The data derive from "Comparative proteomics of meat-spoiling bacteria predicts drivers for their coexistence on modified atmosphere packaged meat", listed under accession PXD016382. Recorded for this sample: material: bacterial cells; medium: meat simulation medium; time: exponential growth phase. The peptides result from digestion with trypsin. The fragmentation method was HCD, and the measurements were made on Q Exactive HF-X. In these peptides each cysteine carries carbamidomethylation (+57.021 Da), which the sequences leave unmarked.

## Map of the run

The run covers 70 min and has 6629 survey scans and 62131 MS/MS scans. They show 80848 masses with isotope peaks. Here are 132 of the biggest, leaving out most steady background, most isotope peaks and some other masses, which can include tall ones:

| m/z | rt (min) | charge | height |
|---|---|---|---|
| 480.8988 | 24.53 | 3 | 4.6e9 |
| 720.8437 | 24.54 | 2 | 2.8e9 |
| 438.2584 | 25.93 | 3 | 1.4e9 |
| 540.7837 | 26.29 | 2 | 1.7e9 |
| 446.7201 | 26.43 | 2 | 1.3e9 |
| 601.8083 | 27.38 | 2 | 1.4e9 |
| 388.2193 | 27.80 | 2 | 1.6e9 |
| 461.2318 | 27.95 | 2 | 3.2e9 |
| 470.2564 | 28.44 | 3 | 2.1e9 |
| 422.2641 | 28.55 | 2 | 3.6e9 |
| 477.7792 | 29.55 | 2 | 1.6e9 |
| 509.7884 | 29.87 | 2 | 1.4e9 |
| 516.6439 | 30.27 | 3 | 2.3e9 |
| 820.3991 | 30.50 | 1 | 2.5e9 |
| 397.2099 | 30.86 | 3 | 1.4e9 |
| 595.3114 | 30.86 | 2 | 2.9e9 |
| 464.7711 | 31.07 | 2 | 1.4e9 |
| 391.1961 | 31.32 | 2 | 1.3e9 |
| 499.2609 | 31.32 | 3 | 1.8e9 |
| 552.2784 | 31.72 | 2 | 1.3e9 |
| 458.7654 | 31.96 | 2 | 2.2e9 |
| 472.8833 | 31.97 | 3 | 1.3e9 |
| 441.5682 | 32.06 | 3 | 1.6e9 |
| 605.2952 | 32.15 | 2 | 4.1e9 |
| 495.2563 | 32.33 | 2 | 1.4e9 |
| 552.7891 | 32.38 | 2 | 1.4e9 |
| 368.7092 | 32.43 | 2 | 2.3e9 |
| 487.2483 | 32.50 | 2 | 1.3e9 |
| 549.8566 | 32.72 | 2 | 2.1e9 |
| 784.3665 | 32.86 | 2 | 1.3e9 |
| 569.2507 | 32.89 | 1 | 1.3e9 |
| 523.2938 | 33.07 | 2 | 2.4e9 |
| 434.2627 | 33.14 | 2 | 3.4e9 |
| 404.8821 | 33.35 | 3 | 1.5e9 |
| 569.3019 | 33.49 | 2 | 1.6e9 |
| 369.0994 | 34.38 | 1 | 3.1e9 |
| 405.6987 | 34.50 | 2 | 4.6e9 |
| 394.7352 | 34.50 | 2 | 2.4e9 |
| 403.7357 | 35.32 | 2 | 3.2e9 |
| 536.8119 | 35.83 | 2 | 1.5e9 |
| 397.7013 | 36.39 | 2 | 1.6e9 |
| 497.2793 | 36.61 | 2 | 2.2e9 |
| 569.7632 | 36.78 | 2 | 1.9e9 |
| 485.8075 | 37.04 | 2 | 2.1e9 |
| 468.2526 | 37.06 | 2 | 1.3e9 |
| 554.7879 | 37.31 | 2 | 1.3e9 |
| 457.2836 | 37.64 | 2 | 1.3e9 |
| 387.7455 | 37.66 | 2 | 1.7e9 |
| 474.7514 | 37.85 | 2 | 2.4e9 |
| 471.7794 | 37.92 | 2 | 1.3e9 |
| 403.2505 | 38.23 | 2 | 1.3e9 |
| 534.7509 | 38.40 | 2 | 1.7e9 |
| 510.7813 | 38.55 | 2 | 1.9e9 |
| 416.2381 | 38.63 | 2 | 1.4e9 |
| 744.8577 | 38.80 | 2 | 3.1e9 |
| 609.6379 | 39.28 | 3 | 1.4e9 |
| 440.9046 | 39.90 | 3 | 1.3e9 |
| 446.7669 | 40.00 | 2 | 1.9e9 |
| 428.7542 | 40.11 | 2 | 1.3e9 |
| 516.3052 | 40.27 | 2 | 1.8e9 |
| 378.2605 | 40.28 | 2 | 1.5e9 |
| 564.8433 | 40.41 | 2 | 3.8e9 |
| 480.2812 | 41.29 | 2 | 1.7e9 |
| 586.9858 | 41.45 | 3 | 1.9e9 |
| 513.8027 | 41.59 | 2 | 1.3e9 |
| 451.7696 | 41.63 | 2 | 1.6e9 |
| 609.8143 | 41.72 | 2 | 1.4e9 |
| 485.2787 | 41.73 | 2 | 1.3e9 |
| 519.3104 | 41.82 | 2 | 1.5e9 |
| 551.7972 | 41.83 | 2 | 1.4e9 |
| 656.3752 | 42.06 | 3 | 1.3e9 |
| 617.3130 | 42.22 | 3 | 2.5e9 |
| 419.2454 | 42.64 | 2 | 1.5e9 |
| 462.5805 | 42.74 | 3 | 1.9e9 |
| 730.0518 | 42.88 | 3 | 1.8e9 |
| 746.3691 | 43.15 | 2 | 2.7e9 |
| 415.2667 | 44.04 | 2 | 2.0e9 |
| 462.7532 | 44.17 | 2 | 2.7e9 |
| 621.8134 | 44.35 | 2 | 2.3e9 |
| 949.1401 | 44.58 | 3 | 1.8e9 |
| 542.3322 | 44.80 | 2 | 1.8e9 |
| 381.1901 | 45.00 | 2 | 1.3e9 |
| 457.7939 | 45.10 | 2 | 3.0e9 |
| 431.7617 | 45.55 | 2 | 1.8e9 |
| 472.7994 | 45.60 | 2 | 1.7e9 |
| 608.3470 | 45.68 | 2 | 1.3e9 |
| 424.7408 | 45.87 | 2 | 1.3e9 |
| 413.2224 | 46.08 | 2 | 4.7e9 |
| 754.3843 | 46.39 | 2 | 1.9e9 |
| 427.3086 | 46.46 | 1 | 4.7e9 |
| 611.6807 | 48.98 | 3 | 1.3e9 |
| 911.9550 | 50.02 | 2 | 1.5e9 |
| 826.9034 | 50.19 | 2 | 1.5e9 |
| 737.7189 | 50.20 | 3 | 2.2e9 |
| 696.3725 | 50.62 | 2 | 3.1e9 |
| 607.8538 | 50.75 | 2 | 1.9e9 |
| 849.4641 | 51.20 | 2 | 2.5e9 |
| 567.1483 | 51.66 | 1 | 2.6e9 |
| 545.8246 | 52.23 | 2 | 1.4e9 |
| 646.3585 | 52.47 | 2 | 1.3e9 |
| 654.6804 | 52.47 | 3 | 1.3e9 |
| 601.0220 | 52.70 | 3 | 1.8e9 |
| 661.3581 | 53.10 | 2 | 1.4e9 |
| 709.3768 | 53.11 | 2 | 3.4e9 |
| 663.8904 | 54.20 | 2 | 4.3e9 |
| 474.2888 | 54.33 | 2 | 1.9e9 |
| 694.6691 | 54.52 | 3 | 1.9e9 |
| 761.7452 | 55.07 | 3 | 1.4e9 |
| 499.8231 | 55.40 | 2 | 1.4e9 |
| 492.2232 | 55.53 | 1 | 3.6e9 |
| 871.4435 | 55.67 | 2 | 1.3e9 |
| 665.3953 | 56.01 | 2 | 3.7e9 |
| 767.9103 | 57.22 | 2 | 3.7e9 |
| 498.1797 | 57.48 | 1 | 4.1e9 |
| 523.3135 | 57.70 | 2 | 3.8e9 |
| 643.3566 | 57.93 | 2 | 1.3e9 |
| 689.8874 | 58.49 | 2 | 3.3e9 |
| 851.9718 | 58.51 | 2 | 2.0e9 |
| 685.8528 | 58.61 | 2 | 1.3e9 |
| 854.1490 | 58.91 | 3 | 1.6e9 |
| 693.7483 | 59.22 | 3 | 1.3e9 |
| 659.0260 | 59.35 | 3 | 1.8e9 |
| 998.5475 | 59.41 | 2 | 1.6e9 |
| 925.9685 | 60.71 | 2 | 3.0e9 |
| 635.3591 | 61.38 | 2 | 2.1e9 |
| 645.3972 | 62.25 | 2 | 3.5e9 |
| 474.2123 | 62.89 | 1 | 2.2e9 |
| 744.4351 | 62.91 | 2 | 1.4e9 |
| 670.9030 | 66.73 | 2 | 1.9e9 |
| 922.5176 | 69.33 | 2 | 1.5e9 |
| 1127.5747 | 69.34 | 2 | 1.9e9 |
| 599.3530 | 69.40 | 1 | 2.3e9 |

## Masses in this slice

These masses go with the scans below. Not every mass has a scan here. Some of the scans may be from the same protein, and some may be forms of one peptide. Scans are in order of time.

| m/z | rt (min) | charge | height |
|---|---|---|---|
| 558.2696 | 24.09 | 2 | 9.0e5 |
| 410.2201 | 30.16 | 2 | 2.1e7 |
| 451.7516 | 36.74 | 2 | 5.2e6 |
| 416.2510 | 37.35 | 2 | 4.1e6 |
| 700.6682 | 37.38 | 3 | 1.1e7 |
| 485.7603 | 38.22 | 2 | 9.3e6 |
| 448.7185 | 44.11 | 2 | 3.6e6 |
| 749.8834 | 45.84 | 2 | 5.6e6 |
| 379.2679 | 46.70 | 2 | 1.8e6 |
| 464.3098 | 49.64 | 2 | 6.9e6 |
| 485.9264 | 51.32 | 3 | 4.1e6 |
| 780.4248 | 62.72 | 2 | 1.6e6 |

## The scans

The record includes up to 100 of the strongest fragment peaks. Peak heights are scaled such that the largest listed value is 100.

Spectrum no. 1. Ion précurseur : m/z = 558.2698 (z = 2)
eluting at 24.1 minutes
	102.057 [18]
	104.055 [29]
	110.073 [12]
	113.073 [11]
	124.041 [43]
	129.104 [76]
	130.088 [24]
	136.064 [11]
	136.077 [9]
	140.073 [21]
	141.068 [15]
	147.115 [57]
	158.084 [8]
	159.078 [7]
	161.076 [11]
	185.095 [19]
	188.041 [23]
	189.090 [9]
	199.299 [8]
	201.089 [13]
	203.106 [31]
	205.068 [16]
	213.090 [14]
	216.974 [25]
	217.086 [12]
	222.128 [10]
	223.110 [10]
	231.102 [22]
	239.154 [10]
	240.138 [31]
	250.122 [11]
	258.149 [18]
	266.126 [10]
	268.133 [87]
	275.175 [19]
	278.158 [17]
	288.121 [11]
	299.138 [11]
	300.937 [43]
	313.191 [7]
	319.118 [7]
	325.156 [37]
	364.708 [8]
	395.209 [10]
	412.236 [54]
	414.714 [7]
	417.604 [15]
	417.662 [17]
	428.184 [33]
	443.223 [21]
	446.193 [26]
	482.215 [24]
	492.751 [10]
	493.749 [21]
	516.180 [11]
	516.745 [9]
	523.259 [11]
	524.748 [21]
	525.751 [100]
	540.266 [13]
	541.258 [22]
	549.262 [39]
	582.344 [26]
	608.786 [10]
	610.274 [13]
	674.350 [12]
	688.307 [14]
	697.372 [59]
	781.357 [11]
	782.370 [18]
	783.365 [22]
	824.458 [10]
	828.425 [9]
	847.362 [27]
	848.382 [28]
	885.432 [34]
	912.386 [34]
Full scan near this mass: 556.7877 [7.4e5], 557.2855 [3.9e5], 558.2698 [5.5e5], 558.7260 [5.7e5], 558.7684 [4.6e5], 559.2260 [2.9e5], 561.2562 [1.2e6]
Peak labels: 147.115 [y1 +K], 275.175 [y2 +Q], 412.236 [y3 +H], 582.344 [y5 +AV], 697.372 [y6 +D], 414.714 [y7²⁺ +M], 885.432 [y8 +G], 443.223 [y8²⁺], 493.749 [y9²⁺ +T], 231.102 [b2 +ET], 288.121 [b3 +G], 129.104 [y1-H2O], 130.088 [y1-NH3], 258.149 [y2-NH3], 395.209 [y3-NH3], 213.090 [b2-H2O], 516.180 [b5-H2O], 102.057 [a1], 203.106 [a2], 549.262 [parent-H2O²⁺], 104.055 [imm(M)], 110.073 [imm(H)]
Top candidate: ETGMDAVHQK (very high, 99%)

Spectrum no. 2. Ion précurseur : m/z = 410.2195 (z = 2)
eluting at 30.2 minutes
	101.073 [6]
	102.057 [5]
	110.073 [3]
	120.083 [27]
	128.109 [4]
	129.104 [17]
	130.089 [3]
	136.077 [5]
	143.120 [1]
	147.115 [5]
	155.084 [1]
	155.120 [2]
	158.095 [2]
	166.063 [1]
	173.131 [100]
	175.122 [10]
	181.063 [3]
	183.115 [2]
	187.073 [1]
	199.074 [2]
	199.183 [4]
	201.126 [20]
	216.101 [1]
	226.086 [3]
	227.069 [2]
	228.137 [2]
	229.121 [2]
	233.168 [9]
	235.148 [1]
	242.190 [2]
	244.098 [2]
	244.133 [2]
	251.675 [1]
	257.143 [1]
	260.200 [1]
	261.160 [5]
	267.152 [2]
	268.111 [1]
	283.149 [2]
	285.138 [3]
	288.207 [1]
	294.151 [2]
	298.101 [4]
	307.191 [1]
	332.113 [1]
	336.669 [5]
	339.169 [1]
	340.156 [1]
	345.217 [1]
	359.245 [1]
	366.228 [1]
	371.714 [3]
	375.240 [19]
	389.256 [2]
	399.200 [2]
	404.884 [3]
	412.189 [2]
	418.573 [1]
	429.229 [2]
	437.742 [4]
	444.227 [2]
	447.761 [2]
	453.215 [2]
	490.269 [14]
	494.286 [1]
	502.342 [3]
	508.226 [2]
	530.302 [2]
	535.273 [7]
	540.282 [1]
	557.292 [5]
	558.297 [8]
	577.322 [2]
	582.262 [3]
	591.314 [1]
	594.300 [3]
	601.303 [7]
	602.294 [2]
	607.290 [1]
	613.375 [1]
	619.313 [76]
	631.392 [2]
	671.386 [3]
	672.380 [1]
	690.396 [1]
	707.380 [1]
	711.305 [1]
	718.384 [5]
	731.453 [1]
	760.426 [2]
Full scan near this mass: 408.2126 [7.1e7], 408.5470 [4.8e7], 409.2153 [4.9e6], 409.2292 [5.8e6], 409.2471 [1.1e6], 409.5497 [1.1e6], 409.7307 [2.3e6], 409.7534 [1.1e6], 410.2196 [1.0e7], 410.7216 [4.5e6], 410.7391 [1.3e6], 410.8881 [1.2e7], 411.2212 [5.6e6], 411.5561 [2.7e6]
Peak labels: 175.122 [y1 +R], 288.207 [y2 +L], 375.240 [y3 +S], 490.269 [y4 +D], 619.313 [y5 +E], 718.384 [y6 +V], 201.126 [b2 +TV], 158.095 [y1-NH3], 601.303 [y5-H2O], 183.115 [b2-H2O], 173.131 [a2], 229.121 [int VE], 332.113 [int EDS], 102.057 [imm(E)]
Top candidate: TVEDSLR (very high, 99%)

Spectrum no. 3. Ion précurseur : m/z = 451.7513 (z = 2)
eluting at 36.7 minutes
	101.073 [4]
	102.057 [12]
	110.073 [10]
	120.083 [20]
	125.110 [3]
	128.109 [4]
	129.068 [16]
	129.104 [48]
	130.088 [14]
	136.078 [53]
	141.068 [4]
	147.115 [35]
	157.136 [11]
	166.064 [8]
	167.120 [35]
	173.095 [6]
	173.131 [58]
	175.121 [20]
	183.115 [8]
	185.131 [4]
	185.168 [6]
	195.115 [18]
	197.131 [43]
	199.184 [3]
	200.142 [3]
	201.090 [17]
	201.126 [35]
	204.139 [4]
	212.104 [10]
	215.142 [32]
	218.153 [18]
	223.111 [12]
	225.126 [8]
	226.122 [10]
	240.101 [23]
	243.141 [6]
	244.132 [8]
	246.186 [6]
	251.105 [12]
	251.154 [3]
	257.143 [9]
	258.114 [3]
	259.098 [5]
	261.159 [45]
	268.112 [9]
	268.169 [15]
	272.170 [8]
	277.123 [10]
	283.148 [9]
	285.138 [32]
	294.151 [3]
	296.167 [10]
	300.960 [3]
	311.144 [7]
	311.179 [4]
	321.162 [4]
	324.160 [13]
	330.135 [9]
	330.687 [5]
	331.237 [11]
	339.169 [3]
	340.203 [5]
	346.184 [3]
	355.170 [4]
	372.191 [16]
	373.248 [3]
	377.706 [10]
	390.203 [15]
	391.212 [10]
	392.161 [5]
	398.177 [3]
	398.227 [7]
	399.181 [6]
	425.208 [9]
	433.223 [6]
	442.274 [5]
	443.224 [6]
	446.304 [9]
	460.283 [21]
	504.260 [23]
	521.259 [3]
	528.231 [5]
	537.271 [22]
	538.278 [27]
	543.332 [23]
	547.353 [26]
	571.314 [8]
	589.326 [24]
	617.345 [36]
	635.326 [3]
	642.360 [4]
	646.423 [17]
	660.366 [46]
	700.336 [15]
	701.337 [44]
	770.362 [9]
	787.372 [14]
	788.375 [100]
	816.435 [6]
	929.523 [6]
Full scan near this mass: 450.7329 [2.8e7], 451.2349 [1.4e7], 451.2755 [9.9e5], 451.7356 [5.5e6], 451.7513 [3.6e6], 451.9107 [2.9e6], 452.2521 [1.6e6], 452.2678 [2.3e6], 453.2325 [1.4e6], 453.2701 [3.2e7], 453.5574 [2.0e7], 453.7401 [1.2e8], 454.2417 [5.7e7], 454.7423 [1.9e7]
Peak labels: 147.115 [y1 +K], 218.153 [y2 +A], 331.237 [y3 +L], 460.283 [y4 +E], 589.326 [y5 +E], 660.366 [y6 +A], 330.687 [y6²⁺], 443.224 [b4], 129.104 [y1-H2O], 130.088 [y1-NH3], 200.142 [y2-H2O], 201.126 [y2-NH3], 442.274 [y4-H2O], 571.314 [y5-H2O], 642.360 [y6-H2O], 225.126 [b2-H2O], 296.167 [b3-H2O], 425.208 [b4-H2O], 102.057 [a1], 215.142 [a2]
Top candidate: ELAEELAK (very high, 99%)

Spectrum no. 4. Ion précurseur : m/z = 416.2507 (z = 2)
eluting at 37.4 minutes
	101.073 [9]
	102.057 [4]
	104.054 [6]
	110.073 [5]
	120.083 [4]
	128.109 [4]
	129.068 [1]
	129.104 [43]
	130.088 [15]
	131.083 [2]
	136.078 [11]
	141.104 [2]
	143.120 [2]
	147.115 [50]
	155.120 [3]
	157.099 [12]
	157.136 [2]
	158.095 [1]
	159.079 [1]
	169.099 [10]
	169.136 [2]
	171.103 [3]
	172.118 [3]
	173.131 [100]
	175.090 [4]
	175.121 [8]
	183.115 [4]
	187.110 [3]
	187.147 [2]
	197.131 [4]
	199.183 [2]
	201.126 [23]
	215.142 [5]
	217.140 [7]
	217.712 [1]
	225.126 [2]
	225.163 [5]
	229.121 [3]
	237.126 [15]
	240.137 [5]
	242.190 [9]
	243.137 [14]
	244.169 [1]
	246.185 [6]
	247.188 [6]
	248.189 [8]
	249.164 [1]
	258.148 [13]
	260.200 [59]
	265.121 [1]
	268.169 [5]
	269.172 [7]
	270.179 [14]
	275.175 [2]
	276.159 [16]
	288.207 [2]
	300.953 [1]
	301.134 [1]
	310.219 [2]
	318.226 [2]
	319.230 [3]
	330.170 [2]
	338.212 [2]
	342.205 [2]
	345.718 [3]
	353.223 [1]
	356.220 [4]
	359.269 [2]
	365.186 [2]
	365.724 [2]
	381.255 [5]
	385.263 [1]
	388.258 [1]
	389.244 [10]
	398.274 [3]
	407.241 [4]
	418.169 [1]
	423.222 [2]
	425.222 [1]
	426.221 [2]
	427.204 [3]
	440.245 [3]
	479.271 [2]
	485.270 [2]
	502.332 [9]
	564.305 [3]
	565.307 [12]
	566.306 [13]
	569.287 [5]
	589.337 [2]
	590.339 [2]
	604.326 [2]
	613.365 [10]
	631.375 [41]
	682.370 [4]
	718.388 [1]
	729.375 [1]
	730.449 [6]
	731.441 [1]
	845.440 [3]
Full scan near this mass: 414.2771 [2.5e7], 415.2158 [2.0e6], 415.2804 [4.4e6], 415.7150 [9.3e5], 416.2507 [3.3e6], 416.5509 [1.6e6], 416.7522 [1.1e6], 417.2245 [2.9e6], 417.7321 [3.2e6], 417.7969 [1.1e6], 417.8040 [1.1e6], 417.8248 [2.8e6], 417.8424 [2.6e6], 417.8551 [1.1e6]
Peak labels: 147.115 [y1 +K], 276.159 [y2 +E], 389.244 [y3 +I], 502.332 [y4 +L], 631.375 [y5 +E], 730.449 [y6 +V], 365.724 [y6²⁺], 201.126 [b2 +TV], 330.170 [b3 +E], 129.104 [y1-H2O], 130.088 [y1-NH3], 258.148 [y2-H2O], 613.365 [y5-H2O], 183.115 [b2-H2O], 173.131 [a2], 407.241 [parent-H2O²⁺], 215.142 [int EL-CO], 225.126 [int EL-H2O], 229.121 [int VE], 243.137 [int EL], 338.212 [int ELI-H2O], 342.205 [int VEL], 356.220 [int ELI], 485.270 [int ELIE], 102.057 [imm(E)]
Top candidate: TVELIEK (very high, 99%)
Probable co-eluting peptide: MLSAYIEHQR, charge 3, m/z 416.55; its peaks: 175.121 [y1], 440.245 [y3], 569.287 [y4], 682.370 [y5], 845.440 [y6]

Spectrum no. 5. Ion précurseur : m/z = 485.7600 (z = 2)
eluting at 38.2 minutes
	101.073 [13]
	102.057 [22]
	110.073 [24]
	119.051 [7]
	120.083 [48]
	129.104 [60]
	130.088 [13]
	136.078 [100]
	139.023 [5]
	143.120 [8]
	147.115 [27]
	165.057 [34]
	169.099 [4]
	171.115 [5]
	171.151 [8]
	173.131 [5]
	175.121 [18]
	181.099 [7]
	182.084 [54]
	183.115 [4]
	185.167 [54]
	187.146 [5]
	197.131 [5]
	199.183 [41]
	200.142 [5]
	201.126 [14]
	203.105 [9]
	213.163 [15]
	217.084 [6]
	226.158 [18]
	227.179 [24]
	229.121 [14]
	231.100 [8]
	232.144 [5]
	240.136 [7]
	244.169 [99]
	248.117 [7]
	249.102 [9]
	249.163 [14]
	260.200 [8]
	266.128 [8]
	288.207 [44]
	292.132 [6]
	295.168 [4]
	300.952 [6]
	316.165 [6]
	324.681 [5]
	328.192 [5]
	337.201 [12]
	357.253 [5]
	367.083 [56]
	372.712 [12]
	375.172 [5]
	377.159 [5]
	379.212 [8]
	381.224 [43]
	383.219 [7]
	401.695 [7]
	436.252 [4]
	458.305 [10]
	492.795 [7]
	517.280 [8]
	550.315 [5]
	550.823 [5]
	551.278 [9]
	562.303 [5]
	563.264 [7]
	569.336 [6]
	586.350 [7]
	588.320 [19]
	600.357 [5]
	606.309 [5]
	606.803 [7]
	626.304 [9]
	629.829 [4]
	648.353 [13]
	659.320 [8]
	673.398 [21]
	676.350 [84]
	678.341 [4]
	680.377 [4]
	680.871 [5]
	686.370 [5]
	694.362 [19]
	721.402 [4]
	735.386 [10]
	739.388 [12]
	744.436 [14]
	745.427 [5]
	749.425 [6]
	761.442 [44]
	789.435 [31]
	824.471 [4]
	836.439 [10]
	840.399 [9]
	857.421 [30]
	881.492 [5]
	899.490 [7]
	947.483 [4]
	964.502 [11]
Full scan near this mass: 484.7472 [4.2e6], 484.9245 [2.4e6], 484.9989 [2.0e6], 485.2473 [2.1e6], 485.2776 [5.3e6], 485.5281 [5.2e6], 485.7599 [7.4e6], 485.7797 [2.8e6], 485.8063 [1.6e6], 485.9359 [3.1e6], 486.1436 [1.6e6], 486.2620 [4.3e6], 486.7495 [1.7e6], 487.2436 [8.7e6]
Peak labels: 182.084 [y1 +Y], 295.168 [y2 +L], 694.362 [y5 +REN], 857.421 [y6 +Y], 562.303 [b4], 676.350 [b5 +N], 789.435 [b6 +L], 840.399 [y6-NH3], 659.320 [b5-NH3], 249.163 [a2], 648.353 [a5], 761.442 [a6], 563.264 [int YREN], 102.057 [imm(E)], 136.078 [imm(Y)]
Top candidate: IYRENLY (high, 95%)
Probable co-eluting peptide: ILQHQTFANDLR, charge 3, m/z 485.93; its peaks: 175.121 [y1], 227.179 [b2], 288.207 [y2], 517.280 [y4], 588.320 [y5], 735.386 [y6], 836.439 [y7], 964.502 [y8]

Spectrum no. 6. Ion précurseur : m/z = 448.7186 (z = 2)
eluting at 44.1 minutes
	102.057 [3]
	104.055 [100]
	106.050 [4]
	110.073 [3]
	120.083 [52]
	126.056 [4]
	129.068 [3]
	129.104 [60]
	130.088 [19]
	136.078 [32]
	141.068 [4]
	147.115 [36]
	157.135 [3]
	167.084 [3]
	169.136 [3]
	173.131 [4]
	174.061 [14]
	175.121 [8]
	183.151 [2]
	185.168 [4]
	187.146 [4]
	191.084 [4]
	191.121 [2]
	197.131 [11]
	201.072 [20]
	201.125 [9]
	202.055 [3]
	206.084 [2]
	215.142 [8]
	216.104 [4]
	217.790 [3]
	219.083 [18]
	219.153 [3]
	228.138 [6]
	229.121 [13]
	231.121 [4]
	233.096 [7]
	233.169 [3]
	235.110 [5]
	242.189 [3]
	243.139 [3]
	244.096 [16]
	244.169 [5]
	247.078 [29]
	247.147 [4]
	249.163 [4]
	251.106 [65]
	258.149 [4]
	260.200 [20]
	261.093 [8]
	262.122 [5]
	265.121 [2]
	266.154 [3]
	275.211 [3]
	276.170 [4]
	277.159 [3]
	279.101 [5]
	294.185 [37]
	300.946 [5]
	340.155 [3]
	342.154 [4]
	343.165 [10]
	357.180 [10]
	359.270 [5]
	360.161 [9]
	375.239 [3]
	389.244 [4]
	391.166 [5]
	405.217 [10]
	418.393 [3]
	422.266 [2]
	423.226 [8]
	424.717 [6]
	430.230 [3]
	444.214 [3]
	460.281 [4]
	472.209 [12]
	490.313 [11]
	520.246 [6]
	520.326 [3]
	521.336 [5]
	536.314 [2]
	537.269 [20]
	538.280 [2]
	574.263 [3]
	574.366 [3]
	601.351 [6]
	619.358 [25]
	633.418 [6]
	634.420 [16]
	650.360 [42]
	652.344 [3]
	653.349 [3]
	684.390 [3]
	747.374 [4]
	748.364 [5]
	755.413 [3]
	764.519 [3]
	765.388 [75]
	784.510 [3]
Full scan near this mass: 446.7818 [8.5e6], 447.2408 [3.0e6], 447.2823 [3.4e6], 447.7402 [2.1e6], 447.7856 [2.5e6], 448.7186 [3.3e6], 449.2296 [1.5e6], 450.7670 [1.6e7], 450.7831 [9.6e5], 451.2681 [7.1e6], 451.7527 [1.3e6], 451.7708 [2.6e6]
Peak labels: 147.115 [y1 +K], 294.185 [y2 +F], 423.226 [y3 +E], 537.269 [y4 +N], 650.360 [y5 +L], 765.388 [y6 +D], 247.078 [b2 +MD], 360.161 [b3 +L], 129.104 [y1-H2O], 130.088 [y1-NH3], 277.159 [y2-NH3], 405.217 [y3-H2O], 520.246 [y4-NH3], 747.374 [y6-H2O], 748.364 [y6-NH3], 342.154 [b3-H2O], 219.083 [a2], 201.125 [int DL-CO], 228.138 [int LN], 229.121 [int DL], 244.096 [int NE], 343.165 [int DLN], 357.180 [int LNE], 391.166 [int NEF], 472.209 [int DLNE], 102.057 [imm(E)], 104.055 [imm(M)], 120.083 [imm(F)]
Top candidate: MDLNEFK (very high, 99%)

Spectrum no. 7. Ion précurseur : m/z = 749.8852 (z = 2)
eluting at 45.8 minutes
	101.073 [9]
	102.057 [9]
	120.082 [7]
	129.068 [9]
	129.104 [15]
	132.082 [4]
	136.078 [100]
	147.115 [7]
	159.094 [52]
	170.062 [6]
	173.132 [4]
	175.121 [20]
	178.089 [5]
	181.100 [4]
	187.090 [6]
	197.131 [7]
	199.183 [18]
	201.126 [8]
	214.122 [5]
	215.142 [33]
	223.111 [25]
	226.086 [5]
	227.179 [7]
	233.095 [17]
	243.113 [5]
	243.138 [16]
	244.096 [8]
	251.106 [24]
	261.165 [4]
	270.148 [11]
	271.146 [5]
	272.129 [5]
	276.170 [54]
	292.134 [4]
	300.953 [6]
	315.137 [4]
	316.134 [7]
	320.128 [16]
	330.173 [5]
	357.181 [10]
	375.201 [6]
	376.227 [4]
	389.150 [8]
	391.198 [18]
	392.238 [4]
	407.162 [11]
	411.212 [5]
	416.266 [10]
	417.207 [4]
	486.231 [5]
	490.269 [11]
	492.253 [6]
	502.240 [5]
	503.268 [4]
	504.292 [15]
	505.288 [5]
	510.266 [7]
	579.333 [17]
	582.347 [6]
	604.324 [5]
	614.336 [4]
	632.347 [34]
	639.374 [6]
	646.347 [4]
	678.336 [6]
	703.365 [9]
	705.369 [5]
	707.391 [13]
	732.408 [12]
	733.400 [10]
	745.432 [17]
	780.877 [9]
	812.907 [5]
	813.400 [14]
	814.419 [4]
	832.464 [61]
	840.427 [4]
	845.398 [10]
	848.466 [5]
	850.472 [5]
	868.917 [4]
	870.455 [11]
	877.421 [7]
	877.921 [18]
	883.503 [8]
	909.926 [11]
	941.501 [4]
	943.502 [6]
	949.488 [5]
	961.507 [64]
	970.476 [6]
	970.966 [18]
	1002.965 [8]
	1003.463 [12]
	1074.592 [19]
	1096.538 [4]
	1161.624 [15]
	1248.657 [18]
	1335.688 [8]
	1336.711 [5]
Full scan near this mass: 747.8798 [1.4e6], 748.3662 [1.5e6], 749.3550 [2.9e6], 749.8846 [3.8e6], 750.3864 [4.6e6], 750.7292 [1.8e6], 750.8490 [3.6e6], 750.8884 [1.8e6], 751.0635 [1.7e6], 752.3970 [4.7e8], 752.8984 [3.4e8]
Peak labels: 175.121 [y1 +R], 276.170 [y2 +T], 391.198 [y3 +D], 632.347 [y5 +QI], 745.432 [y6 +I], 832.464 [y7 +S], 961.507 [y8 +E], 1074.592 [y9 +L], 1161.624 [y10 +S], 1248.657 [y11 +S], 1335.688 [y12 +S], 251.106 [b2 +YS], 614.336 [y5-H2O], 943.502 [y8-H2O], 233.095 [b2-H2O], 320.128 [b3-H2O], 407.162 [b4-H2O], 223.111 [a2], 173.132 [int SL-CO], 201.126 [int SL], 215.142 [int LE-CO], 243.138 [int LE], 330.173 [int SLE], 357.181 [int QID], 101.073 [imm(Q)], 102.057 [imm(E)], 136.078 [imm(Y)]
Top candidate: YSSSLESIQIDTR (moderate, 75%); or YSSSIESIQIDTR (very low, 25%)
The I/L forms fit the peaks equally well.

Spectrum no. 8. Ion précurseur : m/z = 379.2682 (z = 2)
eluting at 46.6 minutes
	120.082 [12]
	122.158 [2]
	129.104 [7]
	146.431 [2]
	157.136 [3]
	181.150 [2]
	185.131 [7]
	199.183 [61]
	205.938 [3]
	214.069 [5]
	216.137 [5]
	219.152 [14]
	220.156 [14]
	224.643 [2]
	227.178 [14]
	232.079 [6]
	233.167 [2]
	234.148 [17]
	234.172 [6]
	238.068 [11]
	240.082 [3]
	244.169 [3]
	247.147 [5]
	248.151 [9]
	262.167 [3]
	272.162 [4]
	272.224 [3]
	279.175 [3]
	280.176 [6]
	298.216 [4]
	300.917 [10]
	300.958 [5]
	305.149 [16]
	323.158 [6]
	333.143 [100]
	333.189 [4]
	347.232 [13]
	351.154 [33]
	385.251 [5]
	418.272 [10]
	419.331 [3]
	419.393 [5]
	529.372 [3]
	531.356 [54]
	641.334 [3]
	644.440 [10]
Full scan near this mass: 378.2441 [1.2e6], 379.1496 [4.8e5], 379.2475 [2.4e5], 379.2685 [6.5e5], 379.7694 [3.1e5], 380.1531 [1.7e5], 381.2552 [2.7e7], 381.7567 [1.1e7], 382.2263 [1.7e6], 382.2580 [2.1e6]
Peak labels: 234.148 [y2 +SK], 347.232 [y3 +L], 418.272 [y4 +A], 531.356 [y5 +L], 644.440 [y6 +I], 227.178 [b2 +LI], 129.104 [y1-H2O], 216.137 [y2-H2O], 199.183 [a2], 272.162 [int ALS], 298.216 [int ILA], 385.251 [int LALS]
Top candidate: LILALSK (moderate, 75%); or ILIAISK (very low, 20%)
The I/L forms fit the peaks equally well.

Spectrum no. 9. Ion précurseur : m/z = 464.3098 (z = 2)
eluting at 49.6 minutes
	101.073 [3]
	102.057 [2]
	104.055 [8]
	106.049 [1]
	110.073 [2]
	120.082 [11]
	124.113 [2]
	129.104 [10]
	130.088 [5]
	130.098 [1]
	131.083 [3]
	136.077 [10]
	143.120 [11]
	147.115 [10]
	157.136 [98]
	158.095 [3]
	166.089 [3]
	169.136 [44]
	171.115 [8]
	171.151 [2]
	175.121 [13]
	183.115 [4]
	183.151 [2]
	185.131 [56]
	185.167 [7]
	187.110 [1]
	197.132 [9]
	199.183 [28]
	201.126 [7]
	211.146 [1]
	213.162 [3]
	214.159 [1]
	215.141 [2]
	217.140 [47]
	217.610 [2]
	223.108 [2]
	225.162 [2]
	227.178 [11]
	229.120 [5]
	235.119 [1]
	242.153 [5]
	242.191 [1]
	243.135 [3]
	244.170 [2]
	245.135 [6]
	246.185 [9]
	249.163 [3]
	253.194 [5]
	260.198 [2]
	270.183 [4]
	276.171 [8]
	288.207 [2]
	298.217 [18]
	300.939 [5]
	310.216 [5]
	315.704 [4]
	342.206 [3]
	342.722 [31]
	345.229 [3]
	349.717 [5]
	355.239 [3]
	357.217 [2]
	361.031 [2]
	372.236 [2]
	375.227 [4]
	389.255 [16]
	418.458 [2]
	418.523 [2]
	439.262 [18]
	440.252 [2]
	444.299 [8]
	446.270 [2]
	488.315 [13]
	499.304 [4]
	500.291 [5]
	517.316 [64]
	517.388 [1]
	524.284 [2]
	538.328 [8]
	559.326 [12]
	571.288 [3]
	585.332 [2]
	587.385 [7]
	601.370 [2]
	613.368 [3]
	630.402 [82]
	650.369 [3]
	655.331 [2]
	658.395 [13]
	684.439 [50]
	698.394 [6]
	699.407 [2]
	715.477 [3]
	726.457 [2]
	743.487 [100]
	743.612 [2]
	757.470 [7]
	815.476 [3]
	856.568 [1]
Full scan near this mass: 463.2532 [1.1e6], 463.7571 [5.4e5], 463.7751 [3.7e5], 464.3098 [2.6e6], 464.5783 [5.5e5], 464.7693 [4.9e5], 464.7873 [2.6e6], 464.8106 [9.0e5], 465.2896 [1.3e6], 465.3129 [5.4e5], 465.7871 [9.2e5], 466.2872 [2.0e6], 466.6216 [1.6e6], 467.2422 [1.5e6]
Peak labels: 175.121 [y1 +R], 276.171 [y2 +T], 389.255 [y3 +L], 517.316 [y4 +Q], 630.402 [y5 +I], 315.704 [y5²⁺], 743.487 [y6 +I], 856.568 [y7 +I], 185.131 [b2 +AI], 298.217 [b3 +I], 158.095 [y1-NH3], 499.304 [y4-H2O], 500.291 [y4-NH3], 726.457 [y6-NH3], 157.136 [a2], 197.132 [int LT-H2O], 199.183 [int II-CO], 214.159 [int IQ-CO], 215.141 [int LT], 227.178 [int II], 242.153 [int IQ], 355.239 [int IIQ], 101.073 [imm(Q)]
Top candidate: AIIIQLTR (very high, 99%)

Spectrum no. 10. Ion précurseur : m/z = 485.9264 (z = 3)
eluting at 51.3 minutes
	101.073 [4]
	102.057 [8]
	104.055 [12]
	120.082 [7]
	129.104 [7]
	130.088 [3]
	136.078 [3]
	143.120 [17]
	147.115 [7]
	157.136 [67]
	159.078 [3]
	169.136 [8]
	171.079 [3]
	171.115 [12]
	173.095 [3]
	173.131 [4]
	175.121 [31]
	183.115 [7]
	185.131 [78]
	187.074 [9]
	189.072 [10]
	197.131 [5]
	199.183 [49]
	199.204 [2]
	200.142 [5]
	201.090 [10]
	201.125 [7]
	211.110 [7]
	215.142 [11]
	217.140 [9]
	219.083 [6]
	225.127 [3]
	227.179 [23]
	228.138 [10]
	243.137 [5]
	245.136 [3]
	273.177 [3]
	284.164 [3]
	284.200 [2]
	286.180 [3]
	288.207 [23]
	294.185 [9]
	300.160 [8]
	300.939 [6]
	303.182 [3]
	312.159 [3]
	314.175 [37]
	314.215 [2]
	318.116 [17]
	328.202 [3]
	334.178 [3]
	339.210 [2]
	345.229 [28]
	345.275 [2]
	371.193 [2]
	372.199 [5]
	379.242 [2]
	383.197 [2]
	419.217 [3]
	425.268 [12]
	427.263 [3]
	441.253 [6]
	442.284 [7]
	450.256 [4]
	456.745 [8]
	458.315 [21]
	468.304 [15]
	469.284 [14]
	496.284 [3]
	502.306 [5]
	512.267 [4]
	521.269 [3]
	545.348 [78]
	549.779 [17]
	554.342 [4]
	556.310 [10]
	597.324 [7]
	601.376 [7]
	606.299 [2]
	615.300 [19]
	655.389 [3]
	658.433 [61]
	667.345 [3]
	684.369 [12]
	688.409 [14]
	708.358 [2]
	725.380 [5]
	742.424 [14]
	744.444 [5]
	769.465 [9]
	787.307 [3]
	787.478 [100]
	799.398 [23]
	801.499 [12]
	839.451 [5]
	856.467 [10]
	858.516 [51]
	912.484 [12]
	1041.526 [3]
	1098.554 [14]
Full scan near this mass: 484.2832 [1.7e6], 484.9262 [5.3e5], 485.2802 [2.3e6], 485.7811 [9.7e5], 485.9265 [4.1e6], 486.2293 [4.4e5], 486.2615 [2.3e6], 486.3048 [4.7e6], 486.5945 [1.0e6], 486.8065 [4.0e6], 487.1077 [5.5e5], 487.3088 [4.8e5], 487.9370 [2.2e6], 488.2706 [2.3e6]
Peak labels: 175.121 [y1 +R], 288.207 [y2 +L], 425.268 [y3 +H], 556.310 [y4 +M], 684.369 [y5 +Q], 799.398 [y6 +D], 912.484 [y7 +L], 456.745 [y7²⁺], 1041.526 [y8 +E], 521.269 [y8²⁺], 1098.554 [y9 +G], 549.779 [y9²⁺], 615.300 [y10²⁺ +M], 227.179 [b2 +IL], 667.345 [y5-NH3], 334.178 [y5-NH3²⁺], 512.267 [y8-H2O²⁺], 606.299 [y10-H2O²⁺], 199.183 [a2], 300.160 [int GEL], 318.116 [int MGE], 101.073 [imm(Q)], 102.057 [imm(E)], 104.055 [imm(M)]
Top candidate: ILMGELDQMHLR (very high, 99%)
Probable co-eluting peptide: LAELSLGLR, charge 2, m/z 486.30; its peaks: 185.131 [b2], 314.175 [b3], 345.229 [y3], 427.263 [b4], 458.315 [y4], 545.348 [y5], 658.433 [y6], 787.478 [y7], 858.516 [y8]

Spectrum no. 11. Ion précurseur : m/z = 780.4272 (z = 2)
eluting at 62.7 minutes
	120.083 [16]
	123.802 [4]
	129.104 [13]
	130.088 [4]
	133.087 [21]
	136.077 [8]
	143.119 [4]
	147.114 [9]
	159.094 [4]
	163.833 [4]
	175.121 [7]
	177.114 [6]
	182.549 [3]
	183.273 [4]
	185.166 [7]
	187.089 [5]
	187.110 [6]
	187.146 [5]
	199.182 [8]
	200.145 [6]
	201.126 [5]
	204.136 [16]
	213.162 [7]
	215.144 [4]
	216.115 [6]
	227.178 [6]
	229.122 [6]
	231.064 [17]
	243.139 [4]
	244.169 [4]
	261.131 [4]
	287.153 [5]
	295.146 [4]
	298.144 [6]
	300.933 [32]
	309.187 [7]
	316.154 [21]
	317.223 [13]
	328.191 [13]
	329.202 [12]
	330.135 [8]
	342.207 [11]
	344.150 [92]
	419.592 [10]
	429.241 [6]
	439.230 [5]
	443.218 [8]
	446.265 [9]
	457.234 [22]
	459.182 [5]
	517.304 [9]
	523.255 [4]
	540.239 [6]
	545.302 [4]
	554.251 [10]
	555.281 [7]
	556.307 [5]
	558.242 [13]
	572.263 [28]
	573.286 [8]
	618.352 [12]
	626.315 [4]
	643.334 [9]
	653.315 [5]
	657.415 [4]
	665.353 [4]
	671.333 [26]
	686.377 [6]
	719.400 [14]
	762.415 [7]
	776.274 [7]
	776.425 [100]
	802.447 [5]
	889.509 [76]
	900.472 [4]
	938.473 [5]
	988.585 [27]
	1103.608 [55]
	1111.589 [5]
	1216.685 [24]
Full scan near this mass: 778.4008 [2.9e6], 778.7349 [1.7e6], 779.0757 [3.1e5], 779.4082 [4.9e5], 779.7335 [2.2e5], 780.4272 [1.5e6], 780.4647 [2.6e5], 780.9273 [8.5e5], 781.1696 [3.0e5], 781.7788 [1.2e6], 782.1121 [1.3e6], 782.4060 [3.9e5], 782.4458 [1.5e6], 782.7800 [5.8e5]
Peak labels: 147.114 [y1 +K], 204.136 [y2 +G], 317.223 [y3 +L], 446.265 [y4 +E], 517.304 [y5 +A], 618.352 [y6 +T], 719.400 [y7 +T], 776.425 [y8 +G], 889.509 [y9 +I], 988.585 [y10 +V], 1103.608 [y11 +D], 1216.685 [y12 +L], 231.064 [b2 +DD], 344.150 [b3 +I], 457.234 [b4 +L], 572.263 [b5 +D], 671.333 [b6 +V], 129.104 [y1-H2O], 130.088 [y1-NH3], 187.110 [y2-NH3], 429.241 [y4-NH3], 554.251 [b5-H2O], 653.315 [b6-H2O], 316.154 [a3], 643.334 [a6], 185.166 [int VI-CO], 199.182 [int IL-CO], 201.126 [int DI-CO], 213.162 [int VI], 227.178 [int IL], 229.122 [int DI], 243.139 [int EL], 328.191 [int LDV], 342.207 [int DIL]
Top candidate: DDILDVIGTTAELGK (high, 90%)

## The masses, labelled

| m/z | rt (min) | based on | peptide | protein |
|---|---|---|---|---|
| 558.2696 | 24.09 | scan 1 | ETGMDAVHQK | Farnesyl diphosphate synthase (A0AAW9JRU1) |
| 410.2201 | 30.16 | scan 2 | TVEDSLR | pstA |
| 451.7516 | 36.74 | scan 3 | ELAEELAK | Farnesyl diphosphate synthase (A0AAW9JRU1) |
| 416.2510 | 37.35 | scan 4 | TVELIEK | Polyprenyl synthetase family protein (A0AAW9K442) |
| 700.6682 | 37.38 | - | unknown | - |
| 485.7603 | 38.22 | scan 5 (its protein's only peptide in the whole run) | IYRENLY | Na+-translocating membrane potential-generating system MpsC domain-containing protein (A0AAW9JSA4) (rests on one peptide) |
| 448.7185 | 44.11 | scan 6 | MDLNEFK | Farnesyl diphosphate synthase (A0AAW9JRU1) |
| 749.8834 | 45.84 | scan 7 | YSSSLESIQIDTR (I or L uncertain) | Polyprenyl synthetase family protein (A0AAW9K442) |
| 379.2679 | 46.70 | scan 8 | LILALSK (I or L uncertain) | Farnesyl diphosphate synthase (A0AAW9JRU1) |
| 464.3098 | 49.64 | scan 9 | AIIIQLTR | Polyprenyl synthetase family protein (A0AAW9K442) |
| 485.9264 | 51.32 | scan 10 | ILMGELDQMHLR | Polyprenyl synthetase family protein (A0AAW9K442) |
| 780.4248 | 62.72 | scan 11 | DDILDVIGTTAELGK | Farnesyl diphosphate synthase (A0AAW9JRU1) |

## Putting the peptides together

- Scans 1, 3, 6, 8 and 11: 5 peptides of Farnesyl diphosphate synthase (RAK27_06625, A0AAW9JRU1). These scans cover residues 1-7, 138-144, 219-243 and 258-265 of its 293 residues.
- Scans 4, 7, 9 and 10: 4 peptides of Polyprenyl synthetase family protein (RAK27_12680, A0AAW9K442). These scans cover residues 20-26, 130-142, 147-158 and 312-319 of its 326 residues.